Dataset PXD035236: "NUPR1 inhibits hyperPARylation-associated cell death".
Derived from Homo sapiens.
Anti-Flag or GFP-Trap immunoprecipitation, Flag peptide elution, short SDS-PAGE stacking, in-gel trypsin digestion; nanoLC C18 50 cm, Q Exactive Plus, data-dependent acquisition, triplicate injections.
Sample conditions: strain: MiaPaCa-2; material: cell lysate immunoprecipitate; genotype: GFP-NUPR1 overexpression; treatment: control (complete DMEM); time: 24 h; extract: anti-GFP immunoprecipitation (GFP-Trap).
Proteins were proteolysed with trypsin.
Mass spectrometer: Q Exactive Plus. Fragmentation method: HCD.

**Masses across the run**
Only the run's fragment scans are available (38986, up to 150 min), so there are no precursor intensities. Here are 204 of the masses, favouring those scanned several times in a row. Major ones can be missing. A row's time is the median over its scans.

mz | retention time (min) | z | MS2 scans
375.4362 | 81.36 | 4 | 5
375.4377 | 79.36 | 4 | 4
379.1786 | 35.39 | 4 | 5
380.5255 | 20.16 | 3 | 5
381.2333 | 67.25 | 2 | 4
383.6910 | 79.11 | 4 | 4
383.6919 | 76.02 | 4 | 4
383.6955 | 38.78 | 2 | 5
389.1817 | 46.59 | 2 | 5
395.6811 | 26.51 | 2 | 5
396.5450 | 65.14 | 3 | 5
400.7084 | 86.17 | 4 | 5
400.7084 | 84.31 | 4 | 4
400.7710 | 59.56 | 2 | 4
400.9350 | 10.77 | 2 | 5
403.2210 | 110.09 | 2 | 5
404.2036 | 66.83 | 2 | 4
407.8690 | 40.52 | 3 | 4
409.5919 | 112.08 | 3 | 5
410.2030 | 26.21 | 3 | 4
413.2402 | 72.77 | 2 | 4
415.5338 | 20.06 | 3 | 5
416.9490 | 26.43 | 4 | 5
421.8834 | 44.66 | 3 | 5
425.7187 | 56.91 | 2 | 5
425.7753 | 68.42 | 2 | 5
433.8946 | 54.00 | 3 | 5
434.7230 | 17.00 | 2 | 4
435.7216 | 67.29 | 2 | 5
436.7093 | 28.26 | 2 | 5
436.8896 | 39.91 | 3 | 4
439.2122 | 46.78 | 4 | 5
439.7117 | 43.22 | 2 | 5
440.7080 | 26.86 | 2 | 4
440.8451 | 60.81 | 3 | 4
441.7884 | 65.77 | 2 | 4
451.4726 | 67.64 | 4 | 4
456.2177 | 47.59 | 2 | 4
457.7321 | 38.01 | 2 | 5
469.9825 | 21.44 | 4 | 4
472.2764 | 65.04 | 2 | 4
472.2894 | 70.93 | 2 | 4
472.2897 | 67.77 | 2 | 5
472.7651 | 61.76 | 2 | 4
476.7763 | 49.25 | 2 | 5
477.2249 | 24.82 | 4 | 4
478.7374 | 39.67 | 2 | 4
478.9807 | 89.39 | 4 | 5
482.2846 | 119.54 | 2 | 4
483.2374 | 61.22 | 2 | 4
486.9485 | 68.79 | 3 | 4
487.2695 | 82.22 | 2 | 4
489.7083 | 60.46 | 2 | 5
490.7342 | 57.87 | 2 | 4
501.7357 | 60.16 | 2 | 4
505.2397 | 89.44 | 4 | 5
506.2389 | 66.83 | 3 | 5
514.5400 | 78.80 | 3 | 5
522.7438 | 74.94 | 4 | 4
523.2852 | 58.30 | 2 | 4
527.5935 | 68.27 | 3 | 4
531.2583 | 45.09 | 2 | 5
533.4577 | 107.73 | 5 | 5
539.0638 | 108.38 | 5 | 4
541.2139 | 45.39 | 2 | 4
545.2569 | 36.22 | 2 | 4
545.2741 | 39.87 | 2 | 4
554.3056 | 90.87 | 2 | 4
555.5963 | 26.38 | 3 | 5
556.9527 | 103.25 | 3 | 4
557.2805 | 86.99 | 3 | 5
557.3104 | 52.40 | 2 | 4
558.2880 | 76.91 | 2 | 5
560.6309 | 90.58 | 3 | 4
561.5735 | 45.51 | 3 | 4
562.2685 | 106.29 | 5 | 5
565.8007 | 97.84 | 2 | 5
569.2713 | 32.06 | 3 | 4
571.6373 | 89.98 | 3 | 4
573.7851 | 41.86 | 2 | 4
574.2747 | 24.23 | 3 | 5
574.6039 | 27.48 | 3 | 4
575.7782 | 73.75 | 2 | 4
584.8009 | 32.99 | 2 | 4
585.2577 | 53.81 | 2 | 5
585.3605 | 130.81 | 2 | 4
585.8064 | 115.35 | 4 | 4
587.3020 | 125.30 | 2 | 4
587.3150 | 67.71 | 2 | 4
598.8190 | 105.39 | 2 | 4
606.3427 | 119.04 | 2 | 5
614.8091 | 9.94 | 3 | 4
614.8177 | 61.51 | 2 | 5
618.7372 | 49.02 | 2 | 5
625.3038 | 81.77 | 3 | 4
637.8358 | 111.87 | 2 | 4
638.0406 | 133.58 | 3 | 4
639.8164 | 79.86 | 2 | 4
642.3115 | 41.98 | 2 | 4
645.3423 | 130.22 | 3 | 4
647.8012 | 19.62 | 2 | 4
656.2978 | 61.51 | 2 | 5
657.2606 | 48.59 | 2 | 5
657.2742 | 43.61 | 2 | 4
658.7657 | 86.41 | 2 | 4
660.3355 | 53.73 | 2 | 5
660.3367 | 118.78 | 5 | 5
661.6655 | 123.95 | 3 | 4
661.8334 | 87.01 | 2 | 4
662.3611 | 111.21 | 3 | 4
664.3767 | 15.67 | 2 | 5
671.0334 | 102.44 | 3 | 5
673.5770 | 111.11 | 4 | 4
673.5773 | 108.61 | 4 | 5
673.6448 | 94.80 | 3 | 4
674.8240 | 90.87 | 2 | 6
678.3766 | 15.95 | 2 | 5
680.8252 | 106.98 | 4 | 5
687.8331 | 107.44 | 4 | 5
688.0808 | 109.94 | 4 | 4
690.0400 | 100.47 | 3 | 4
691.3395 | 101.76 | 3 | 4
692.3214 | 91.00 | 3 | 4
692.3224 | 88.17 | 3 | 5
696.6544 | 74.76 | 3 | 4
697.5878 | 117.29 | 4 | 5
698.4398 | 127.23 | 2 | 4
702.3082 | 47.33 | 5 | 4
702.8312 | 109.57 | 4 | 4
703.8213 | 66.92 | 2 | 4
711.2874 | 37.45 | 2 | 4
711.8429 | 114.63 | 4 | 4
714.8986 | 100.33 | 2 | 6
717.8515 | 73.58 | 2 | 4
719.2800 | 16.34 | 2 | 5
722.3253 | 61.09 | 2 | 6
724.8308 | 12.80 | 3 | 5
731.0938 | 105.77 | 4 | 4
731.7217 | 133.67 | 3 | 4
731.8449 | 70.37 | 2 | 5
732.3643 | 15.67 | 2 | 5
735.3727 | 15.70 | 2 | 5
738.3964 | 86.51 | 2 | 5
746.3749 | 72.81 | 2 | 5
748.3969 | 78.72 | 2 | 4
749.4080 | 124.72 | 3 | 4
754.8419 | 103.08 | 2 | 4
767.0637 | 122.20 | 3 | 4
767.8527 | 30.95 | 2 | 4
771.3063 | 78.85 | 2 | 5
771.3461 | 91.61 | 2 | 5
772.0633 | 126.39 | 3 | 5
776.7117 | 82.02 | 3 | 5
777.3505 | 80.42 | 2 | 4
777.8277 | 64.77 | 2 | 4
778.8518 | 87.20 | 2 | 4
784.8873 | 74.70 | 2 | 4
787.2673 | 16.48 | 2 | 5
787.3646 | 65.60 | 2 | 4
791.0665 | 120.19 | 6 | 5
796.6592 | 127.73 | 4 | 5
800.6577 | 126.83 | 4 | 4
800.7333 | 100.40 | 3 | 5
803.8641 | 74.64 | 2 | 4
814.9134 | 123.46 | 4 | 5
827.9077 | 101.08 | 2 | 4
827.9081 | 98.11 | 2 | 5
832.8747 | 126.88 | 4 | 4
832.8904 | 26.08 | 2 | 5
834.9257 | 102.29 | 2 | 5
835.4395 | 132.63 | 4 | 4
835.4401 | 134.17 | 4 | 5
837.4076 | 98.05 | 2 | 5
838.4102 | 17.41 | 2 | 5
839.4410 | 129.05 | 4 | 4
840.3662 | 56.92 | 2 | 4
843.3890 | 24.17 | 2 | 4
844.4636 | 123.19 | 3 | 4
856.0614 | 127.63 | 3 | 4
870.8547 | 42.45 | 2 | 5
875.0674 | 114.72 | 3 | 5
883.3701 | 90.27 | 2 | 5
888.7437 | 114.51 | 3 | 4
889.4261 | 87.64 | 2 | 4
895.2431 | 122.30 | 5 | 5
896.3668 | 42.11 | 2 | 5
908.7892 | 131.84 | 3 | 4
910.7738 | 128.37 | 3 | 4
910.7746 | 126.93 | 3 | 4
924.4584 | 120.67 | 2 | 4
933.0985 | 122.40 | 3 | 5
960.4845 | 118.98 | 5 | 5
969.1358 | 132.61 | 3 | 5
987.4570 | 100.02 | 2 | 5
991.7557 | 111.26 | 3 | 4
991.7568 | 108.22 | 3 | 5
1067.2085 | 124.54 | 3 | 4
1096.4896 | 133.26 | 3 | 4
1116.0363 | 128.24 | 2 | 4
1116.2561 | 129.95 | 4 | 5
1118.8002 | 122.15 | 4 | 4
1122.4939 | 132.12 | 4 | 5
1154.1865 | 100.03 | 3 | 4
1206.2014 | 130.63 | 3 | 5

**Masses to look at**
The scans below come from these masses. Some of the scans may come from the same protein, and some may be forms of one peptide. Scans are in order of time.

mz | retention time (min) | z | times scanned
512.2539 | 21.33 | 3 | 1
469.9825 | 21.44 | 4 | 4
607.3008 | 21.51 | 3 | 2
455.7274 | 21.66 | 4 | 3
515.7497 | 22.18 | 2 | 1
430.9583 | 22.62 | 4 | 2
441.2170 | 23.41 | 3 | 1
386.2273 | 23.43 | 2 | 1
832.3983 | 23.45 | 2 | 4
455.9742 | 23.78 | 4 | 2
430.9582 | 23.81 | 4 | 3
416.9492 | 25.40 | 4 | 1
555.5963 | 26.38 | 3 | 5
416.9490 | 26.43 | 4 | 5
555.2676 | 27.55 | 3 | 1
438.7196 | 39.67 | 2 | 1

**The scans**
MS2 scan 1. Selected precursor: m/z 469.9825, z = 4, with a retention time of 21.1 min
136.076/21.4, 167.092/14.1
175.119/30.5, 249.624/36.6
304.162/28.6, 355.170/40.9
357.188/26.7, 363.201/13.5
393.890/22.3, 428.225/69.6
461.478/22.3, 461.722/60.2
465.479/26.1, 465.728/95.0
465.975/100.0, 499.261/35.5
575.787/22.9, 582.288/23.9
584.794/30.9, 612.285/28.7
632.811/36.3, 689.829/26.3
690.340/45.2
Potential peptides:
* REAAANTNRPSPGGH[+57.0215]ER (confidence 65%)
* REAAANTNRPSPGGHE[+57.0215]R (confidence 10%)
From: Nuclear protein 1 (NUPR1, O60356), if the peptide is right
Fragment assignments for the leading candidate:
136.076/21.4 unassigned, 167.092/14.1 unassigned
175.119/30.5 y1, 249.624/36.6 y3(2+)
304.162/28.6 y2, 355.170/40.9 y6(2+)
357.188/26.7 b3, 363.201/13.5 unassigned
393.890/22.3 unassigned, 428.225/69.6 b4
461.478/22.3 unassigned, 461.722/60.2 unassigned
465.479/26.1 precursor-H2O(4+), 465.728/95.0 precursor-NH3(4+)
465.975/100.0 precursor-NH3(4+) iso1, 499.261/35.5 b5
575.787/22.9 b11-H2O(2+), 582.288/23.9 y10(2+)
584.794/30.9 b11(2+), 612.285/28.7 y5
632.811/36.3 y11(2+), 689.829/26.3 y12(2+)
690.340/45.2 b14(2+)

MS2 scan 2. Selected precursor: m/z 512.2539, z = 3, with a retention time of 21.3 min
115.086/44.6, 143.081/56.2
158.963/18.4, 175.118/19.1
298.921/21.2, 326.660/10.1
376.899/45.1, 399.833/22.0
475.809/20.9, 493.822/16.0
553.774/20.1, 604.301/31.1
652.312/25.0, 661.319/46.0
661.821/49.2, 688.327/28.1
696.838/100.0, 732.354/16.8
Potential peptides:
* AAANTNRPSPGGHER (confidence 99%)
From: Nuclear protein 1 (NUPR1, O60356)
Fragment assignments:
115.086/44.6 a2, 143.081/56.2 b2
158.963/18.4 unassigned, 175.118/19.1 y1
298.921/21.2 unassigned, 326.660/10.1 y6(2+)
376.899/45.1 unassigned, 399.833/22.0 unassigned
475.809/20.9 unassigned, 493.822/16.0 unassigned
553.774/20.1 y10(2+), 604.301/31.1 y11(2+)
652.312/25.0 y6, 661.319/46.0 y12(2+)
661.821/49.2 y12(2+) iso1, 688.327/28.1 y13-NH3(2+)
696.838/100.0 y13(2+), 732.354/16.8 y14(2+)

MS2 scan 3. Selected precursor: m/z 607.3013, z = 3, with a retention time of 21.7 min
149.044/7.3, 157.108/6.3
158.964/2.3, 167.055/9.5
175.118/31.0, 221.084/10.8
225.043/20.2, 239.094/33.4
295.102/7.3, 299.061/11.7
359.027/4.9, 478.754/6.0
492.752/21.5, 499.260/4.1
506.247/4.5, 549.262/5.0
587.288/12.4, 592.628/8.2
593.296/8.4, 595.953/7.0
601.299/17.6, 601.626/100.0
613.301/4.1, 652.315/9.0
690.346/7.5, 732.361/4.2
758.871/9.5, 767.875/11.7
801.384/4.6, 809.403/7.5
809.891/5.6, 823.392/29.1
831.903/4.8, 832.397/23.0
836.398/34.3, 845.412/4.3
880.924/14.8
Relative to scan 2, this peptide measures about 285.14 Da heavier. Recurring here: that scan's y1, y6 and y14(2+).
Potential peptides:
* REAAANTNRPSPGGHER (confidence 99%)
From: Nuclear protein 1 (NUPR1, O60356)
Fragment assignments:
149.044/7.3 unassigned, 157.108/6.3 y1-H2O
158.964/2.3 unassigned, 167.055/9.5 unassigned
175.118/31.0 y1, 221.084/10.8 unassigned
225.043/20.2 unassigned, 239.094/33.4 unassigned
295.102/7.3 unassigned, 299.061/11.7 unassigned
359.027/4.9 unassigned, 478.754/6.0 unassigned
492.752/21.5 b9(2+), 499.260/4.1 b5
506.247/4.5 unassigned, 549.262/5.0 unassigned
587.288/12.4 unassigned, 592.628/8.2 unassigned
593.296/8.4 unassigned, 595.953/7.0 unassigned
601.299/17.6 precursor-H2O(3+), 601.626/100.0 precursor-NH3(3+)
613.301/4.1 b6, 652.315/9.0 y6
690.346/7.5 b14(2+), 732.361/4.2 y14(2+)
758.871/9.5 b15(2+), 767.875/11.7 y15(2+)
801.384/4.6 unassigned, 809.403/7.5 unassigned
809.891/5.6 unassigned, 823.392/29.1 b16(2+)
831.903/4.8 unassigned, 832.397/23.0 y16(2+)
836.398/34.3 y8, 845.412/4.3 unassigned
880.924/14.8 unassigned

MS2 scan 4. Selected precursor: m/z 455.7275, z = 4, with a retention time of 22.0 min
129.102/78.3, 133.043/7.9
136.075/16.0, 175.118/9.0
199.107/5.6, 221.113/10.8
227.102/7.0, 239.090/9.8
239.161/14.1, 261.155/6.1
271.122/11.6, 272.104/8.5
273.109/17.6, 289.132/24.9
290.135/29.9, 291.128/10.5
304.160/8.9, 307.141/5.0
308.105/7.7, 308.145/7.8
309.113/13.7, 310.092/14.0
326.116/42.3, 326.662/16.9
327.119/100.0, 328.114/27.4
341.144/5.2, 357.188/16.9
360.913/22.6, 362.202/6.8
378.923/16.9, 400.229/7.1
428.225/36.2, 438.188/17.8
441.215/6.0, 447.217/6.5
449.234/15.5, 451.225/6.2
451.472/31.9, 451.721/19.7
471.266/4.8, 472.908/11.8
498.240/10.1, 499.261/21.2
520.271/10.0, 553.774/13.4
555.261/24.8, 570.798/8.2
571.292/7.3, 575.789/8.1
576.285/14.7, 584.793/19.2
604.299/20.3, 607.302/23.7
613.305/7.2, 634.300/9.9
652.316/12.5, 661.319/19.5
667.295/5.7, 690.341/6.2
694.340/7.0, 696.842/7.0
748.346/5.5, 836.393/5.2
The same neutral mass as scan 3, at another charge and at about the same time. Shared peaks include scan 3's b5, b6, b14(2+), y1, y6 and y8.
Potential peptides:
* REAAANTNRPSPGGHER (confidence 99%)
From: Nuclear protein 1 (NUPR1, O60356)
Fragment assignments:
129.102/78.3 unassigned, 133.043/7.9 unassigned
136.075/16.0 unassigned, 175.118/9.0 y1
199.107/5.6 unassigned, 221.113/10.8 y3(2+)
227.102/7.0 unassigned, 239.090/9.8 unassigned
239.161/14.1 unassigned, 261.155/6.1 unassigned
271.122/11.6 unassigned, 272.104/8.5 unassigned
273.109/17.6 unassigned, 289.132/24.9 unassigned
290.135/29.9 unassigned, 291.128/10.5 unassigned
304.160/8.9 y2, 307.141/5.0 unassigned
308.105/7.7 unassigned, 308.145/7.8 unassigned
309.113/13.7 unassigned, 310.092/14.0 unassigned
326.116/42.3 unassigned, 326.662/16.9 y6(2+)
327.119/100.0 unassigned, 328.114/27.4 unassigned
341.144/5.2 unassigned, 357.188/16.9 b3
360.913/22.6 unassigned, 362.202/6.8 unassigned
378.923/16.9 unassigned, 400.229/7.1 a4
428.225/36.2 b4, 438.188/17.8 unassigned
441.215/6.0 y3, 447.217/6.5 unassigned
449.234/15.5 unassigned, 451.225/6.2 precursor-H2O(4+)
451.472/31.9 precursor-NH3(4+), 451.721/19.7 precursor-NH3(4+) iso1
471.266/4.8 a5, 472.908/11.8 unassigned
498.240/10.1 y4, 499.261/21.2 b5
520.271/10.0 unassigned, 553.774/13.4 y10(2+)
555.261/24.8 y5, 570.798/8.2 unassigned
571.292/7.3 unassigned, 575.789/8.1 b11-H2O(2+)
576.285/14.7 b11-NH3(2+), 584.793/19.2 b11(2+)
604.299/20.3 y11(2+), 607.302/23.7 precursor(3+)
613.305/7.2 b6, 634.300/9.9 y6-H2O
652.316/12.5 y6, 661.319/19.5 y12(2+)
667.295/5.7 unassigned, 690.341/6.2 b14(2+)
694.340/7.0 unassigned, 696.842/7.0 y13(2+)
748.346/5.5 unassigned, 836.393/5.2 y8

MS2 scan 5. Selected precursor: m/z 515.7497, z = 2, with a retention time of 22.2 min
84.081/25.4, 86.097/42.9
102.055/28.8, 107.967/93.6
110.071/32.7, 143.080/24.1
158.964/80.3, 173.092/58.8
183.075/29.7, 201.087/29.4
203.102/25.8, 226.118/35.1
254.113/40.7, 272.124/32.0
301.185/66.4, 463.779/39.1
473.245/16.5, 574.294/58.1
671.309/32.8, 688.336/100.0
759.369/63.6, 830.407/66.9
Potential peptides:
* EAAANTNRPS (confidence 99%)
From: Nuclear protein 1 (NUPR1, O60356)
Fragment assignments:
84.081/25.4 unassigned, 86.097/42.9 unassigned
102.055/28.8 a1, 107.967/93.6 unassigned
110.071/32.7 unassigned, 143.080/24.1 internal-AA
158.964/80.3 unassigned, 173.092/58.8 a2
183.075/29.7 b2-H2O, 201.087/29.4 b2
203.102/25.8 y2, 226.118/35.1 unassigned
254.113/40.7 b3-H2O, 272.124/32.0 b3
301.185/66.4 unassigned, 463.779/39.1 unassigned
473.245/16.5 y4, 574.294/58.1 y5
671.309/32.8 y6-NH3, 688.336/100.0 y6
759.369/63.6 y7, 830.407/66.9 y8

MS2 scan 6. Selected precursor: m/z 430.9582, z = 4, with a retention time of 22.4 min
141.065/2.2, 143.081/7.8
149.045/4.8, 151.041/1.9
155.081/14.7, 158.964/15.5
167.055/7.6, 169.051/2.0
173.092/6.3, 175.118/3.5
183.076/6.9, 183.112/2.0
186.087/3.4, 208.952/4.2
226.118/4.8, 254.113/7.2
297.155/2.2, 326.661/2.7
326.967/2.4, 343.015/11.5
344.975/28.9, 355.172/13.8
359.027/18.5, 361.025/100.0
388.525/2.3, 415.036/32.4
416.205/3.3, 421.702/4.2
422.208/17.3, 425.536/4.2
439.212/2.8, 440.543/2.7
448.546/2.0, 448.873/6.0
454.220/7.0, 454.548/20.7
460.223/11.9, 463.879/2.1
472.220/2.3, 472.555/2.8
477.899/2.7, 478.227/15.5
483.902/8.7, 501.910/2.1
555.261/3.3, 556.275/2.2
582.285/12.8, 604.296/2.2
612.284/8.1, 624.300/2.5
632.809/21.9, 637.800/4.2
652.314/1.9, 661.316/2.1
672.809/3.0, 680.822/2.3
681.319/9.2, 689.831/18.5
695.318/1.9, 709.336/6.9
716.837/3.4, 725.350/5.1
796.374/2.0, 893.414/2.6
Potential peptides:
* EAAANTNRPSPGGHE[+57.0215]R (confidence 50%)
* EAAANTNRPSPGGH[+57.0215]ER (confidence 20%)
From: Nuclear protein 1 (NUPR1, O60356), if the peptide is right
Fragment assignments for the leading candidate:
141.065/2.2 unassigned, 143.081/7.8 unassigned
149.045/4.8 unassigned, 151.041/1.9 unassigned
155.081/14.7 unassigned, 158.964/15.5 unassigned
167.055/7.6 unassigned, 169.051/2.0 unassigned
173.092/6.3 a2, 175.118/3.5 y1
183.076/6.9 b2-H2O, 183.112/2.0 unassigned
186.087/3.4 unassigned, 208.952/4.2 unassigned
226.118/4.8 unassigned, 254.113/7.2 b3-H2O
297.155/2.2 unassigned, 326.661/2.7 unassigned
326.967/2.4 unassigned, 343.015/11.5 unassigned
344.975/28.9 unassigned, 355.172/13.8 y6(2+)
359.027/18.5 unassigned, 361.025/100.0 unassigned
388.525/2.3 y10(3+), 415.036/32.4 unassigned
416.205/3.3 unassigned, 421.702/4.2 unassigned
422.208/17.3 y11(3+), 425.536/4.2 unassigned
439.212/2.8 unassigned, 440.543/2.7 unassigned
448.546/2.0 unassigned, 448.873/6.0 unassigned
454.220/7.0 b14(3+), 454.548/20.7 unassigned
460.223/11.9 y12(3+), 463.879/2.1 unassigned
472.220/2.3 unassigned, 472.555/2.8 unassigned
477.899/2.7 unassigned, 478.227/15.5 unassigned
483.902/8.7 y13(3+), 501.910/2.1 unassigned
555.261/3.3 y4, 556.275/2.2 unassigned
582.285/12.8 y10(2+), 604.296/2.2 unassigned
612.284/8.1 y5, 624.300/2.5 y11-NH3(2+)
632.809/21.9 y11(2+), 637.800/4.2 unassigned
652.314/1.9 unassigned, 661.316/2.1 unassigned
672.809/3.0 unassigned, 680.822/2.3 b14(2+)
681.319/9.2 y12-NH3(2+), 689.831/18.5 y12(2+)
695.318/1.9 unassigned, 709.336/6.9 y6
716.837/3.4 y13-NH3(2+), 725.350/5.1 y13(2+)
796.374/2.0 y7, 893.414/2.6 y8

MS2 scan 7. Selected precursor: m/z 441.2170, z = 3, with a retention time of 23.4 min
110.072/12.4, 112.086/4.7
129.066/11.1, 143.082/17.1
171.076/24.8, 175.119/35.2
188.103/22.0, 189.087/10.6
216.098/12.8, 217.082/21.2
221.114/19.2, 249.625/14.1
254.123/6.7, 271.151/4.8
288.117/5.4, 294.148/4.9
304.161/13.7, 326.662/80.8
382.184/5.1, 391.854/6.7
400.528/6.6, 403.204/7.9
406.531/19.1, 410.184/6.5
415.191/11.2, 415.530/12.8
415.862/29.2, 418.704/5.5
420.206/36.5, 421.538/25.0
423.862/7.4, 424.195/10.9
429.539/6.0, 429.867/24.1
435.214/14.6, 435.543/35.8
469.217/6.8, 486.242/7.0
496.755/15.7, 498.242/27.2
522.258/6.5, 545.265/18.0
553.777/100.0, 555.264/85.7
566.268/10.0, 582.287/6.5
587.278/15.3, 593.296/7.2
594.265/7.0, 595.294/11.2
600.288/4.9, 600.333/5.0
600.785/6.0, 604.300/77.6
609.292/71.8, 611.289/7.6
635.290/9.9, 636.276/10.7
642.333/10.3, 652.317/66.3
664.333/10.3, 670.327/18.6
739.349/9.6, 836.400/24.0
Relative to scan 2, this peptide measures about 213.11 Da lighter. Recurring here: that scan's y1, y6, y6(2+), y10(2+) and y11(2+).
Potential peptides:
* NTNRPSPGGHER (confidence 99%)
From: Nuclear protein 1 (NUPR1, O60356)
Fragment assignments:
110.072/12.4 imm(H), 112.086/4.7 imm(R-NH3)
129.066/11.1 unassigned, 143.082/17.1 unassigned
171.076/24.8 unassigned, 175.119/35.2 y1
188.103/22.0 a2, 189.087/10.6 unassigned
216.098/12.8 b2, 217.082/21.2 unassigned
221.114/19.2 y3(2+), 249.625/14.1 y4(2+)
254.123/6.7 unassigned, 271.151/4.8 internal-NR
288.117/5.4 unassigned, 294.148/4.9 unassigned
304.161/13.7 y2, 326.662/80.8 y6(2+)
382.184/5.1 unassigned, 391.854/6.7 unassigned
400.528/6.6 unassigned, 403.204/7.9 y11(3+)
406.531/19.1 unassigned, 410.184/6.5 unassigned
415.191/11.2 unassigned, 415.530/12.8 unassigned
415.862/29.2 unassigned, 418.704/5.5 y8(2+)
420.206/36.5 unassigned, 421.538/25.0 unassigned
423.862/7.4 unassigned, 424.195/10.9 y3-NH3
429.539/6.0 unassigned, 429.867/24.1 unassigned
435.214/14.6 precursor-H2O(3+), 435.543/35.8 precursor-NH3(3+)
469.217/6.8 b4-NH3, 486.242/7.0 b4
496.755/15.7 y9(2+), 498.242/27.2 y4
522.258/6.5 unassigned, 545.265/18.0 y10-NH3(2+)
553.777/100.0 y10(2+), 555.264/85.7 y5
566.268/10.0 b5-NH3, 582.287/6.5 unassigned
587.278/15.3 unassigned, 593.296/7.2 unassigned
594.265/7.0 unassigned, 595.294/11.2 y11-H2O(2+)
600.288/4.9 unassigned, 600.333/5.0 unassigned
600.785/6.0 unassigned, 604.300/77.6 y11(2+)
609.292/71.8 unassigned, 611.289/7.6 unassigned
635.290/9.9 y6-NH3, 636.276/10.7 unassigned
642.333/10.3 a6, 652.317/66.3 y6
664.333/10.3 unassigned, 670.327/18.6 b6
739.349/9.6 y7, 836.400/24.0 y8

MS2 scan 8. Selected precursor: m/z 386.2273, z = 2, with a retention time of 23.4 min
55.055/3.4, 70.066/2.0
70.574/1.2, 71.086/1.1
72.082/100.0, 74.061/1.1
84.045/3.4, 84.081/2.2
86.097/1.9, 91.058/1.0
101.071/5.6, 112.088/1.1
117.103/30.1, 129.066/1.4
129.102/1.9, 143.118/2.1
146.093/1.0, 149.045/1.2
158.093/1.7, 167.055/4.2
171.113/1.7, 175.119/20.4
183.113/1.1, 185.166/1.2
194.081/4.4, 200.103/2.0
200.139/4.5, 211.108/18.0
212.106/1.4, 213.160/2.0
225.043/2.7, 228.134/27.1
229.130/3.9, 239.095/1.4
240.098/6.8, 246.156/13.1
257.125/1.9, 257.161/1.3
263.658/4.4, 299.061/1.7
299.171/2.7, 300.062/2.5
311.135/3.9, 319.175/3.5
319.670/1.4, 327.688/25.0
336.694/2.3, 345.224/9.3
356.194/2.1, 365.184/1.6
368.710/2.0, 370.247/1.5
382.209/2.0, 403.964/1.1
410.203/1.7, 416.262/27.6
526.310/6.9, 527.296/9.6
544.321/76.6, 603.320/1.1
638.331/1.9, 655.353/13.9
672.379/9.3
Potential peptides:
* VQQAVAR (confidence 99%)
From: Pyridoxal phosphate homeostasis protein (PLPBP, O94903)
Fragment assignments:
55.055/3.4 unassigned, 70.066/2.0 unassigned
70.574/1.2 unassigned, 71.086/1.1 unassigned
72.082/100.0 imm(V), 74.061/1.1 unassigned
84.045/3.4 imm(Q-NH3), 84.081/2.2 unassigned
86.097/1.9 unassigned, 91.058/1.0 unassigned
101.071/5.6 imm(Q), 112.088/1.1 imm(R-NH3)
117.103/30.1 unassigned, 129.066/1.4 unassigned
129.102/1.9 unassigned, 143.118/2.1 internal-AV-CO
146.093/1.0 unassigned, 149.045/1.2 unassigned
158.093/1.7 y1-NH3, 167.055/4.2 unassigned
171.113/1.7 internal-AV, 175.119/20.4 y1
183.113/1.1 unassigned, 185.166/1.2 unassigned
194.081/4.4 unassigned, 200.103/2.0 internal-QA
200.139/4.5 a2, 211.108/18.0 b2-NH3
212.106/1.4 unassigned, 213.160/2.0 unassigned
225.043/2.7 unassigned, 228.134/27.1 b2
229.130/3.9 y2-NH3, 239.095/1.4 unassigned
240.098/6.8 unassigned, 246.156/13.1 y2
257.125/1.9 internal-QQ, 257.161/1.3 unassigned
263.658/4.4 unassigned, 299.061/1.7 unassigned
299.171/2.7 internal-QAV, 300.062/2.5 unassigned
311.135/3.9 unassigned, 319.175/3.5 unassigned
319.670/1.4 unassigned, 327.688/25.0 unassigned
336.694/2.3 y6(2+), 345.224/9.3 y3
356.194/2.1 b3, 365.184/1.6 unassigned
368.710/2.0 unassigned, 370.247/1.5 unassigned
382.209/2.0 unassigned, 403.964/1.1 unassigned
410.203/1.7 b4-NH3, 416.262/27.6 y4
526.310/6.9 unassigned, 527.296/9.6 y5-NH3
544.321/76.6 y5, 603.320/1.1 unassigned
638.331/1.9 unassigned, 655.353/13.9 y6-NH3
672.379/9.3 y6

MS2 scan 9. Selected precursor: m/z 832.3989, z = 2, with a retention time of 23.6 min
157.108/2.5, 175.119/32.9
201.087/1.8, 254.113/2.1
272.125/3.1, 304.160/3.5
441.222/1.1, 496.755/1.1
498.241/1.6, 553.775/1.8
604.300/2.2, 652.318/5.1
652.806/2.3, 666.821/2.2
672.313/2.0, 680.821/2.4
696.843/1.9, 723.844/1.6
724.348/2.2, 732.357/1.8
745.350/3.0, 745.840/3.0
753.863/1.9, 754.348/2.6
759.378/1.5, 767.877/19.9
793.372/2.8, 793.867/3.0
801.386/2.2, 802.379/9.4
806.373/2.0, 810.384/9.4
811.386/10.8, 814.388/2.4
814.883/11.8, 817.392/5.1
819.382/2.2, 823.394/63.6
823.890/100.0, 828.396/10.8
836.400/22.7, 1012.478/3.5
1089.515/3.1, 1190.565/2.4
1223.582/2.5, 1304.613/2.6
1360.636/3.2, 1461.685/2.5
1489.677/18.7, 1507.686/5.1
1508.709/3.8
Compared with scan 2, the neutral mass is about 129.04 Da heavier. The peaks in common include scan 2's y1, y6, y10(2+), y11(2+), y13(2+) and y14(2+). Moved by the same mass: that scan's b2 to 272.125 (b3 here).
Potential peptides:
* EAAANTNRPSPGGHER (confidence 99%)
From: Nuclear protein 1 (NUPR1, O60356)
Fragment assignments:
157.108/2.5 y1-H2O, 175.119/32.9 y1
201.087/1.8 b2, 254.113/2.1 b3-H2O
272.125/3.1 b3, 304.160/3.5 y2
441.222/1.1 y3, 496.755/1.1 y9(2+)
498.241/1.6 y4, 553.775/1.8 y10(2+)
604.300/2.2 y11(2+), 652.318/5.1 y6
652.806/2.3 y12-NH3(2+), 666.821/2.2 unassigned
672.313/2.0 b14-NH3(2+), 680.821/2.4 b14(2+)
696.843/1.9 y13(2+), 723.844/1.6 y14-NH3(2+)
724.348/2.2 y14-NH3(2+) iso1, 732.357/1.8 y14(2+)
745.350/3.0 unassigned, 745.840/3.0 unassigned
753.863/1.9 unassigned, 754.348/2.6 unassigned
759.378/1.5 unassigned, 767.877/19.9 y15(2+)
793.372/2.8 unassigned, 793.867/3.0 unassigned
801.386/2.2 unassigned, 802.379/9.4 unassigned
806.373/2.0 unassigned, 810.384/9.4 b8-H2O
811.386/10.8 unassigned, 814.388/2.4 unassigned
814.883/11.8 unassigned, 817.392/5.1 unassigned
819.382/2.2 y8-NH3, 823.394/63.6 precursor-H2O(2+)
823.890/100.0 precursor-NH3(2+), 828.396/10.8 b8
836.400/22.7 y8, 1012.478/3.5 b10
1089.515/3.1 y10-NH3, 1190.565/2.4 y11-NH3
1223.582/2.5 b13, 1304.613/2.6 y12-NH3
1360.636/3.2 b14, 1461.685/2.5 a15
1489.677/18.7 b15, 1507.686/5.1 unassigned
1508.709/3.8 unassigned

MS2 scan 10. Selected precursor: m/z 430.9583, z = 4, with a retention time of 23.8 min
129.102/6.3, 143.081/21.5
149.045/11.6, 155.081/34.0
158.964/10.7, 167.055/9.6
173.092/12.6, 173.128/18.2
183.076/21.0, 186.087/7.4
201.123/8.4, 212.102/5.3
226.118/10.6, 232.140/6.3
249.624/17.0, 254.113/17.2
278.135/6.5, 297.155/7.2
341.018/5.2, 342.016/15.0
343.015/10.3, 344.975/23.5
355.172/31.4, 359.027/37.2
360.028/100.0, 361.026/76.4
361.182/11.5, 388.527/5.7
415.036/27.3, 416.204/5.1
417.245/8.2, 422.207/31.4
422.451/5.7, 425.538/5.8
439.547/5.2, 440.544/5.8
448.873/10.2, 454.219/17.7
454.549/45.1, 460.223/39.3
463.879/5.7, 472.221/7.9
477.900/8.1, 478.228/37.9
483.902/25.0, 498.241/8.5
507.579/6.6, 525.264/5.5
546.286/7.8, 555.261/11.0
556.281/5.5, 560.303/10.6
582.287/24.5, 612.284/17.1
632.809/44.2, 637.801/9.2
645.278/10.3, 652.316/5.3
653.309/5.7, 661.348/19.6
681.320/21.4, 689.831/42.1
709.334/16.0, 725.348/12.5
Compared with scan 9, the neutral mass is about 57.02 Da heavier. Shifted by that mass, divided by the ion's charge: scan 9's y2 to 361.182, y3 to 498.241, y4 to 555.261, y6 to 709.334, y9(2+) to 525.264.
Potential peptides:
* EAAANTNRPSPGGHE[+57.0215]R (confidence 60%)
* EAAANTNRPSPGGH[+57.0215]ER (confidence 5%)
From: Nuclear protein 1 (NUPR1, O60356), if the peptide is right
Fragment assignments for the leading candidate:
129.102/6.3 unassigned, 143.081/21.5 unassigned
149.045/11.6 unassigned, 155.081/34.0 unassigned
158.964/10.7 unassigned, 167.055/9.6 unassigned
173.092/12.6 a2, 173.128/18.2 unassigned
183.076/21.0 b2-H2O, 186.087/7.4 unassigned
201.123/8.4 unassigned, 212.102/5.3 internal-PGG
226.118/10.6 unassigned, 232.140/6.3 unassigned
249.624/17.0 y3(2+), 254.113/17.2 b3-H2O
278.135/6.5 y4(2+), 297.155/7.2 unassigned
341.018/5.2 unassigned, 342.016/15.0 unassigned
343.015/10.3 unassigned, 344.975/23.5 unassigned
355.172/31.4 y6(2+), 359.027/37.2 unassigned
360.028/100.0 unassigned, 361.026/76.4 unassigned
361.182/11.5 y2, 388.527/5.7 y10(3+)
415.036/27.3 unassigned, 416.204/5.1 unassigned
417.245/8.2 unassigned, 422.207/31.4 y11(3+)
422.451/5.7 unassigned, 425.538/5.8 unassigned
439.547/5.2 unassigned, 440.544/5.8 unassigned
448.873/10.2 unassigned, 454.219/17.7 b14(3+)
454.549/45.1 unassigned, 460.223/39.3 y12(3+)
463.879/5.7 unassigned, 472.221/7.9 unassigned
477.900/8.1 unassigned, 478.228/37.9 unassigned
483.902/25.0 y13(3+), 498.241/8.5 y3
507.579/6.6 y14(3+), 525.264/5.5 y9(2+)
546.286/7.8 unassigned, 555.261/11.0 y4
556.281/5.5 unassigned, 560.303/10.6 unassigned
582.287/24.5 y10(2+), 612.284/17.1 y5
632.809/44.2 y11(2+), 637.801/9.2 unassigned
645.278/10.3 unassigned, 652.316/5.3 unassigned
653.309/5.7 unassigned, 661.348/19.6 unassigned
681.320/21.4 y12-NH3(2+), 689.831/42.1 y12(2+)
709.334/16.0 y6, 725.348/12.5 y13(2+)

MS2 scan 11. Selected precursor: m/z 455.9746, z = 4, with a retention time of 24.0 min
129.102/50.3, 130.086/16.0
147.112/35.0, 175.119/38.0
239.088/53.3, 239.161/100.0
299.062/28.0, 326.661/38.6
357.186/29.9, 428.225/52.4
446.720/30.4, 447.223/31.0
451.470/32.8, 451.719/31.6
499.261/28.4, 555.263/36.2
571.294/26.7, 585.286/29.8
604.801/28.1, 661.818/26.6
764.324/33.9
Compared with scan 4, this peptide measures about 0.99 Da heavier. Shared peaks include that scan's b3, b4, b5, y1, y5 and y6(2+). Shifted by that mass, divided by the ion's charge: that scan's b11(2+) to 585.286, y12(2+) to 661.818.
Potential peptides:
* REAAANTN[+0.9840]RPSPGGHER (confidence 70%)
* REAAAN[+0.9840]TNRPSPGGHER (confidence 15%)
From: Nuclear protein 1 (NUPR1, O60356)
Fragment assignments for the leading candidate:
129.102/50.3 unassigned, 130.086/16.0 unassigned
147.112/35.0 unassigned, 175.119/38.0 y1
239.088/53.3 unassigned, 239.161/100.0 unassigned
299.062/28.0 unassigned, 326.661/38.6 y6(2+)
357.186/29.9 b3, 428.225/52.4 b4
446.720/30.4 unassigned, 447.223/31.0 unassigned
451.470/32.8 precursor-H2O(4+), 451.719/31.6 precursor-NH3(4+)
499.261/28.4 b5, 555.263/36.2 y5
571.294/26.7 unassigned, 585.286/29.8 b11(2+)
604.801/28.1 unassigned, 661.818/26.6 y12(2+)
764.324/33.9 unassigned

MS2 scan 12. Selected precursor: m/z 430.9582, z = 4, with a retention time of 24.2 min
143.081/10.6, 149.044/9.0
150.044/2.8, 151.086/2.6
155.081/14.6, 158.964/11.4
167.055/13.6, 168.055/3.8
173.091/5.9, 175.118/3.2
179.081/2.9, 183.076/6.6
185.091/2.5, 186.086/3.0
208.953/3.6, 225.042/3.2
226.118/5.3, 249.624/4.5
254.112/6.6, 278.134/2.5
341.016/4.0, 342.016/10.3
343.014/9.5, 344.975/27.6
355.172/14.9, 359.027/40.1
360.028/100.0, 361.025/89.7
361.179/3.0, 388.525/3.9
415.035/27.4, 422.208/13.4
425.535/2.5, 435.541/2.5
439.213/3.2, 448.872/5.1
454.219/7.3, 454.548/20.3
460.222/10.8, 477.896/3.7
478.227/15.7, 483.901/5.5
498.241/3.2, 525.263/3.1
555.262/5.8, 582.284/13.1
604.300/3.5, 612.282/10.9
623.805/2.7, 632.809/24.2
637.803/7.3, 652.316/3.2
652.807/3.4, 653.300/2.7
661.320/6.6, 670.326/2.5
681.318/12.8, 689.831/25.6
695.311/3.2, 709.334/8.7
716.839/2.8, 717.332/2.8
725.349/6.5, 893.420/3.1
Against scan 9, the neutral mass is about 57.02 Da heavier. The peaks in common include scan 9's y1. Moved by the same mass: scan 9's y2 to 361.179, y3 to 498.241, y4 to 555.262, y6 to 709.334, y8 to 893.420.
Potential peptides:
* EAAANTNRPSPGGHE[+57.0215]R (confidence 70%)
* EAAANTNRPSPGGH[+57.0215]ER (confidence 15%)
From: Nuclear protein 1 (NUPR1, O60356)
Fragment assignments for the leading candidate:
143.081/10.6 unassigned, 149.044/9.0 unassigned
150.044/2.8 unassigned, 151.086/2.6 unassigned
155.081/14.6 unassigned, 158.964/11.4 unassigned
167.055/13.6 unassigned, 168.055/3.8 unassigned
173.091/5.9 a2, 175.118/3.2 y1
179.081/2.9 unassigned, 183.076/6.6 b2-H2O
185.091/2.5 unassigned, 186.086/3.0 unassigned
208.953/3.6 unassigned, 225.042/3.2 unassigned
226.118/5.3 unassigned, 249.624/4.5 y3(2+)
254.112/6.6 b3-H2O, 278.134/2.5 y4(2+)
341.016/4.0 unassigned, 342.016/10.3 unassigned
343.014/9.5 unassigned, 344.975/27.6 unassigned
355.172/14.9 y6(2+), 359.027/40.1 unassigned
360.028/100.0 unassigned, 361.025/89.7 unassigned
361.179/3.0 y2, 388.525/3.9 y10(3+)
415.035/27.4 unassigned, 422.208/13.4 y11(3+)
425.535/2.5 unassigned, 435.541/2.5 unassigned
439.213/3.2 unassigned, 448.872/5.1 unassigned
454.219/7.3 b14(3+), 454.548/20.3 unassigned
460.222/10.8 y12(3+), 477.896/3.7 unassigned
478.227/15.7 unassigned, 483.901/5.5 y13(3+)
498.241/3.2 y3, 525.263/3.1 y9(2+)
555.262/5.8 y4, 582.284/13.1 y10(2+)
604.300/3.5 unassigned, 612.282/10.9 y5
623.805/2.7 y11-H2O(2+), 632.809/24.2 y11(2+)
637.803/7.3 unassigned, 652.316/3.2 unassigned
652.807/3.4 unassigned, 653.300/2.7 unassigned
661.320/6.6 unassigned, 670.326/2.5 unassigned
681.318/12.8 y12-NH3(2+), 689.831/25.6 y12(2+)
695.311/3.2 unassigned, 709.334/8.7 y6
716.839/2.8 y13-NH3(2+), 717.332/2.8 unassigned
725.349/6.5 y13(2+), 893.420/3.1 y8

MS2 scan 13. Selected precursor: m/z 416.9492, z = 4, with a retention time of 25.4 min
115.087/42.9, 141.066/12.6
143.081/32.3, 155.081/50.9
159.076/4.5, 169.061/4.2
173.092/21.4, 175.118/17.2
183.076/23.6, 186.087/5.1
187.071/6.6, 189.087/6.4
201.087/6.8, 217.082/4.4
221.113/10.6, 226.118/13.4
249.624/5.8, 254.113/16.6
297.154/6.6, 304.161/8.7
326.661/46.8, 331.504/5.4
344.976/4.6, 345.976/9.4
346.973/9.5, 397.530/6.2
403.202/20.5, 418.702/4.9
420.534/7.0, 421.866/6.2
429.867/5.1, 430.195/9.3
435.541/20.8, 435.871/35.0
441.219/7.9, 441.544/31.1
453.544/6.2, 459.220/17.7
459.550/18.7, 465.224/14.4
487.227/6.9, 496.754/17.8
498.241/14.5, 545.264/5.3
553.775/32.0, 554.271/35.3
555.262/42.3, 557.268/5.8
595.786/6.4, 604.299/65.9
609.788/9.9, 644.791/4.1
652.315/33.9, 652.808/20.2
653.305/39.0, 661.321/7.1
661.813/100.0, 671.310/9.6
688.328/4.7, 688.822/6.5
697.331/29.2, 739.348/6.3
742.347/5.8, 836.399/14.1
Compared with scan 9, the neutral mass is about 0.98 Da heavier. Recurring here: that scan's y2, y3, y4, y6, y8, y9(2+), y10(2+) and y11(2+). Shifted by that mass, divided by the ion's charge: that scan's y13(2+) to 697.331.
Potential peptides:
* EAAAN[+0.9840]TNRPSPGGHER (confidence 90%)
From: Nuclear protein 1 (NUPR1, O60356)
Fragment assignments:
115.087/42.9 internal-AA-CO, 141.066/12.6 unassigned
143.081/32.3 internal-AA, 155.081/50.9 internal-PG
159.076/4.5 internal-AN[+0.9840]-CO, 169.061/4.2 unassigned
173.092/21.4 a2, 175.118/17.2 y1
183.076/23.6 b2-H2O, 186.087/5.1 unassigned
187.071/6.6 internal-AN[+0.9840], 189.087/6.4 internal-N[+0.9840]T-CO
201.087/6.8 b2, 217.082/4.4 internal-N[+0.9840]T
221.113/10.6 y3(2+), 226.118/13.4 unassigned
249.624/5.8 y4(2+), 254.113/16.6 b3-H2O
297.154/6.6 unassigned, 304.161/8.7 y2
326.661/46.8 y6(2+), 331.504/5.4 y9(3+)
344.976/4.6 unassigned, 345.976/9.4 unassigned
346.973/9.5 unassigned, 397.530/6.2 unassigned
403.202/20.5 y11(3+), 418.702/4.9 y8(2+)
420.534/7.0 unassigned, 421.866/6.2 unassigned
429.867/5.1 unassigned, 430.195/9.3 unassigned
435.541/20.8 unassigned, 435.871/35.0 unassigned
441.219/7.9 y3, 441.544/31.1 y12(3+)
453.544/6.2 unassigned, 459.220/17.7 unassigned
459.550/18.7 unassigned, 465.224/14.4 y13(3+)
487.227/6.9 internal-N[+0.9840]TNR, 496.754/17.8 y9(2+)
498.241/14.5 y4, 545.264/5.3 y10-NH3(2+)
553.775/32.0 y10(2+), 554.271/35.3 unassigned
555.262/42.3 y5, 557.268/5.8 unassigned
595.786/6.4 y11-NH3(2+), 604.299/65.9 y11(2+)
609.788/9.9 unassigned, 644.791/4.1 unassigned
652.315/33.9 y6, 652.808/20.2 y12-H2O(2+)
653.305/39.0 y12-NH3(2+), 661.321/7.1 unassigned
661.813/100.0 y12(2+), 671.310/9.6 unassigned
688.328/4.7 y13-H2O(2+), 688.822/6.5 y13-NH3(2+)
697.331/29.2 y13(2+), 739.348/6.3 y7
742.347/5.8 unassigned, 836.399/14.1 y8

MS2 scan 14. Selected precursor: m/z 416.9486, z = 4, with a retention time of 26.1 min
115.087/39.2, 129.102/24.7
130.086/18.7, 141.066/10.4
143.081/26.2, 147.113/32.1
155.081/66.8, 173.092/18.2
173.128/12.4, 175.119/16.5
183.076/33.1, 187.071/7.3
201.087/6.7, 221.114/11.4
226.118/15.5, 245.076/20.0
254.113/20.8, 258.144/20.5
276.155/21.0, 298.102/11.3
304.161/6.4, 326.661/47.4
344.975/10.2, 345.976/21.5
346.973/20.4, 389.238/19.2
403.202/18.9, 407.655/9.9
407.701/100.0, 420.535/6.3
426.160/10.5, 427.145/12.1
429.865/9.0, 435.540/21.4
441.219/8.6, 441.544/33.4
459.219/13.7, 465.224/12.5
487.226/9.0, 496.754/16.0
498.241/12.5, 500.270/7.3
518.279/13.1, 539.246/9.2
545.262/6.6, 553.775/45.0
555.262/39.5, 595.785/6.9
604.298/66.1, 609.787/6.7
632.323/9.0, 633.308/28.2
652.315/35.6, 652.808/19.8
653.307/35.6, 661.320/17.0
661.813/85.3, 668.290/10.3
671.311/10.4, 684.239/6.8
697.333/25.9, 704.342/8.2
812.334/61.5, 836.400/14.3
Same precursor as scan 13. The peaks in common include that scan's y9(2+), y10(2+), y11(2+), y11(3+), y12(2+), y12(3+), y13(2+) and y13(3+).
Potential peptides:
* EAAAN[+0.9840]TNRPSPGGHER (confidence 90%)
From: Nuclear protein 1 (NUPR1, O60356)
Fragment assignments:
115.087/39.2 internal-AA-CO, 129.102/24.7 unassigned
130.086/18.7 unassigned, 141.066/10.4 unassigned
143.081/26.2 internal-AA, 147.113/32.1 unassigned
155.081/66.8 internal-PG, 173.092/18.2 a2
173.128/12.4 unassigned, 175.119/16.5 y1
183.076/33.1 b2-H2O, 187.071/7.3 internal-AN[+0.9840]
201.087/6.7 b2, 221.114/11.4 y3(2+)
226.118/15.5 unassigned, 245.076/20.0 unassigned
254.113/20.8 b3-H2O, 258.144/20.5 unassigned
276.155/21.0 unassigned, 298.102/11.3 unassigned
304.161/6.4 y2, 326.661/47.4 y6(2+)
344.975/10.2 unassigned, 345.976/21.5 unassigned
346.973/20.4 unassigned, 389.238/19.2 unassigned
403.202/18.9 y11(3+), 407.655/9.9 unassigned
407.701/100.0 unassigned, 420.535/6.3 unassigned
426.160/10.5 unassigned, 427.145/12.1 unassigned
429.865/9.0 unassigned, 435.540/21.4 unassigned
441.219/8.6 y3, 441.544/33.4 y12(3+)
459.219/13.7 unassigned, 465.224/12.5 y13(3+)
487.226/9.0 internal-N[+0.9840]TNR, 496.754/16.0 y9(2+)
498.241/12.5 y4, 500.270/7.3 unassigned
518.279/13.1 unassigned, 539.246/9.2 unassigned
545.262/6.6 y10-NH3(2+), 553.775/45.0 y10(2+)
555.262/39.5 y5, 595.785/6.9 y11-NH3(2+)
604.298/66.1 y11(2+), 609.787/6.7 unassigned
632.323/9.0 unassigned, 633.308/28.2 unassigned
652.315/35.6 y6, 652.808/19.8 y12-H2O(2+)
653.307/35.6 unassigned, 661.320/17.0 unassigned
661.813/85.3 y12(2+), 668.290/10.3 unassigned
671.311/10.4 unassigned, 684.239/6.8 unassigned
697.333/25.9 y13(2+), 704.342/8.2 unassigned
812.334/61.5 unassigned, 836.400/14.3 y8

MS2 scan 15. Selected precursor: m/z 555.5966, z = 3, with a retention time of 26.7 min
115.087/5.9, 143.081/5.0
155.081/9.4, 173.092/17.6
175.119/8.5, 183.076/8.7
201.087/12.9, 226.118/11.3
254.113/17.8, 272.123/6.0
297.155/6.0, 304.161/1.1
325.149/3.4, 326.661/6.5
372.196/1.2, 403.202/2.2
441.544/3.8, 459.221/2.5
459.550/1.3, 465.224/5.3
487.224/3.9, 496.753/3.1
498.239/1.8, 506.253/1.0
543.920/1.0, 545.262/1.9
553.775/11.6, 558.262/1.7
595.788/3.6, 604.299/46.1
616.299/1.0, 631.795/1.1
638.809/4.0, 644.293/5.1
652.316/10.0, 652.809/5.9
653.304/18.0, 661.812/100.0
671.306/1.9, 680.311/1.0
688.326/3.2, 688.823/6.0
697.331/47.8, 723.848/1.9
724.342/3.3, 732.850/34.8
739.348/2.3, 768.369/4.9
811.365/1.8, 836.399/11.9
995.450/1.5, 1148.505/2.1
The same neutral mass as scan 13, in a different charge state. The peaks in common include scan 13's y7, y8, y9(2+), y10(2+), y11(2+), y12(2+), y13(2+) and y13(3+).
Potential peptides:
* EAAAN[+0.9840]TNRPSPGGHER (confidence 99%)
From: Nuclear protein 1 (NUPR1, O60356)
Fragment assignments:
115.087/5.9 internal-AA-CO, 143.081/5.0 internal-AA
155.081/9.4 internal-PG, 173.092/17.6 a2
175.119/8.5 y1, 183.076/8.7 b2-H2O
201.087/12.9 b2, 226.118/11.3 unassigned
254.113/17.8 b3-H2O, 272.123/6.0 b3
297.155/6.0 unassigned, 304.161/1.1 y2
325.149/3.4 b4-H2O, 326.661/6.5 y6(2+)
372.196/1.2 internal-TNR, 403.202/2.2 unassigned
441.544/3.8 unassigned, 459.221/2.5 unassigned
459.550/1.3 unassigned, 465.224/5.3 y13(3+)
487.224/3.9 internal-N[+0.9840]TNR, 496.753/3.1 y9(2+)
498.239/1.8 y4, 506.253/1.0 unassigned
543.920/1.0 unassigned, 545.262/1.9 y10-NH3(2+)
553.775/11.6 y10(2+), 558.262/1.7 unassigned
595.788/3.6 y11-NH3(2+), 604.299/46.1 y11(2+)
616.299/1.0 unassigned, 631.795/1.1 unassigned
638.809/4.0 unassigned, 644.293/5.1 unassigned
652.316/10.0 y6, 652.809/5.9 y12-H2O(2+)
653.304/18.0 y12-NH3(2+), 661.812/100.0 y12(2+)
671.306/1.9 unassigned, 680.311/1.0 unassigned
688.326/3.2 y13-H2O(2+), 688.823/6.0 y13-NH3(2+)
697.331/47.8 y13(2+), 723.848/1.9 y14-H2O(2+)
724.342/3.3 y14-NH3(2+), 732.850/34.8 y14(2+)
739.348/2.3 y7, 768.369/4.9 y15(2+)
811.365/1.8 b8-H2O, 836.399/11.9 y8
995.450/1.5 b10-H2O, 1148.505/2.1 unassigned

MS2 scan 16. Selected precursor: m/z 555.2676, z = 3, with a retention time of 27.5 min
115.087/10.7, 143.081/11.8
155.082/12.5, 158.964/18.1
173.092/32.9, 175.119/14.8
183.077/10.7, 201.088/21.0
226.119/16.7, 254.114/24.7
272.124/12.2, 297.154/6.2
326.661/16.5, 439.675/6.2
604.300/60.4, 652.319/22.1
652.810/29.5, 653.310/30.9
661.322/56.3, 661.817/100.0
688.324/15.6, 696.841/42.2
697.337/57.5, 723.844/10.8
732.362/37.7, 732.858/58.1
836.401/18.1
The same neutral mass as scan 9, in a different charge state, but 4 min later. Shared peaks include that scan's b2, b3, y1, y6, y8, y11(2+), y13(2+) and y14(2+).
Potential peptides:
* EAAANTNRPSPGGHER (confidence 90%)
From: Nuclear protein 1 (NUPR1, O60356)
Fragment assignments:
115.087/10.7 internal-AA-CO, 143.081/11.8 internal-AA
155.082/12.5 internal-PG, 158.964/18.1 unassigned
173.092/32.9 a2, 175.119/14.8 y1
183.077/10.7 b2-H2O, 201.088/21.0 b2
226.119/16.7 unassigned, 254.114/24.7 b3-H2O
272.124/12.2 b3, 297.154/6.2 unassigned
326.661/16.5 y6(2+), 439.675/6.2 unassigned
604.300/60.4 y11(2+), 652.319/22.1 y6
652.810/29.5 y12-NH3(2+), 653.310/30.9 y12-NH3(2+) iso1
661.322/56.3 y12(2+), 661.817/100.0 unassigned
688.324/15.6 y13-NH3(2+), 696.841/42.2 y13(2+)
697.337/57.5 y13(2+) iso1, 723.844/10.8 y14-NH3(2+)
732.362/37.7 y14(2+), 732.858/58.1 y14(2+) iso1
836.401/18.1 y8

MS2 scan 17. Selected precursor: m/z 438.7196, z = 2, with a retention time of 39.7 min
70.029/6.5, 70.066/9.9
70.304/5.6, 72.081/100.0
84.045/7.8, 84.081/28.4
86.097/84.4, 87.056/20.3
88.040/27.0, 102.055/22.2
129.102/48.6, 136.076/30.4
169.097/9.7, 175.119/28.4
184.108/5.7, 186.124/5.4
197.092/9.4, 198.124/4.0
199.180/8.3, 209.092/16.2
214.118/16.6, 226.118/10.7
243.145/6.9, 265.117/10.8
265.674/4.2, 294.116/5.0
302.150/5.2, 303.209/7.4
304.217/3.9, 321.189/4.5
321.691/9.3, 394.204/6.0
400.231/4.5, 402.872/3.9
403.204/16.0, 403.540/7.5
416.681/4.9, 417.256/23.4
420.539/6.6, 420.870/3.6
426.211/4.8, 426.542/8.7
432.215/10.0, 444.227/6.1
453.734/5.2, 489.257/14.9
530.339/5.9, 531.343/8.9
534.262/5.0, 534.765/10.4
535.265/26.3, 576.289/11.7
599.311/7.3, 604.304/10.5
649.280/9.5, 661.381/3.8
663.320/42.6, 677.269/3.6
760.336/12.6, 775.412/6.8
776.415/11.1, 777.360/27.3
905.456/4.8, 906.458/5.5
Potential peptides:
* VNSSWQR (confidence 99%)
From: Pyridoxal phosphate homeostasis protein (PLPBP, O94903)
Fragment assignments:
70.029/6.5 unassigned, 70.066/9.9 unassigned
70.304/5.6 unassigned, 72.081/100.0 imm(V)
84.045/7.8 imm(Q-NH3), 84.081/28.4 unassigned
86.097/84.4 unassigned, 87.056/20.3 imm(N)
88.040/27.0 unassigned, 102.055/22.2 unassigned
129.102/48.6 unassigned, 136.076/30.4 unassigned
169.097/9.7 unassigned, 175.119/28.4 y1
184.108/5.7 unassigned, 186.124/5.4 a2
197.092/9.4 b2-NH3, 198.124/4.0 unassigned
199.180/8.3 unassigned, 209.092/16.2 unassigned
214.118/16.6 b2, 226.118/10.7 unassigned
243.145/6.9 unassigned, 265.117/10.8 unassigned
265.674/4.2 unassigned, 294.116/5.0 unassigned
302.150/5.2 unassigned, 303.209/7.4 unassigned
304.217/3.9 unassigned, 321.189/4.5 unassigned
321.691/9.3 unassigned, 394.204/6.0 unassigned
400.231/4.5 unassigned, 402.872/3.9 unassigned
403.204/16.0 unassigned, 403.540/7.5 unassigned
416.681/4.9 unassigned, 417.256/23.4 unassigned
420.539/6.6 unassigned, 420.870/3.6 unassigned
426.211/4.8 unassigned, 426.542/8.7 unassigned
432.215/10.0 unassigned, 444.227/6.1 unassigned
453.734/5.2 unassigned, 489.257/14.9 y3
530.339/5.9 unassigned, 531.343/8.9 unassigned
534.262/5.0 unassigned, 534.765/10.4 unassigned
535.265/26.3 unassigned, 576.289/11.7 y4
599.311/7.3 unassigned, 604.304/10.5 unassigned
649.280/9.5 unassigned, 661.381/3.8 unassigned
663.320/42.6 y5, 677.269/3.6 unassigned
760.336/12.6 y6-NH3, 775.412/6.8 unassigned
776.415/11.1 unassigned, 777.360/27.3 y6
905.456/4.8 unassigned, 906.458/5.5 unassigned

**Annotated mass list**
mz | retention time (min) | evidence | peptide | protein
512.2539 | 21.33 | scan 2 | AAANTNRPSPGGHER | NUPR1
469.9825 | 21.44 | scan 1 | REAAANTNRPSPGGH[+57.0215]ER (uncertain) | NUPR1, if the peptide is right
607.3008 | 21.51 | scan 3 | REAAANTNRPSPGGHER | NUPR1
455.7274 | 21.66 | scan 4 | REAAANTNRPSPGGHER | NUPR1
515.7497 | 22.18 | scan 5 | EAAANTNRPS | NUPR1
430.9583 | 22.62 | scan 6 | EAAANTNRPSPGGHE[+57.0215]R (uncertain) | NUPR1, if the peptide is right
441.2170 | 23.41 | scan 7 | NTNRPSPGGHER | NUPR1
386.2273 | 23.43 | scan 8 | VQQAVAR | PLPBP
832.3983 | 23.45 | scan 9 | EAAANTNRPSPGGHER | NUPR1
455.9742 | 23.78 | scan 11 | REAAANTN[+0.9840]RPSPGGHER (site uncertain) | NUPR1
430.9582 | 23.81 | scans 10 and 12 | EAAANTNRPSPGGHE[+57.0215]R (site uncertain) | NUPR1
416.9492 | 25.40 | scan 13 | EAAAN[+0.9840]TNRPSPGGHER | NUPR1
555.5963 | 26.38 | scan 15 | EAAAN[+0.9840]TNRPSPGGHER | NUPR1
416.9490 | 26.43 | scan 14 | EAAAN[+0.9840]TNRPSPGGHER | NUPR1
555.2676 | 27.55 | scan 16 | EAAANTNRPSPGGHER | NUPR1
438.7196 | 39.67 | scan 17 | VNSSWQR | PLPBP

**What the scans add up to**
- Scans 2, 3, 4, 5, 7, 9, 11, 12, 13, 14, 15 and 16: 5 peptides of Nuclear protein 1 (NUPR1, O60356). These scans cover residues 48-64 of its 82 residues. Scans 1, 6 and 10 may belong here too.
- Scans 8 and 17: 2 peptides of Pyridoxal phosphate homeostasis protein (PLPBP, O94903). These scans cover residues 24-30 and 126-132 of its 275 residues.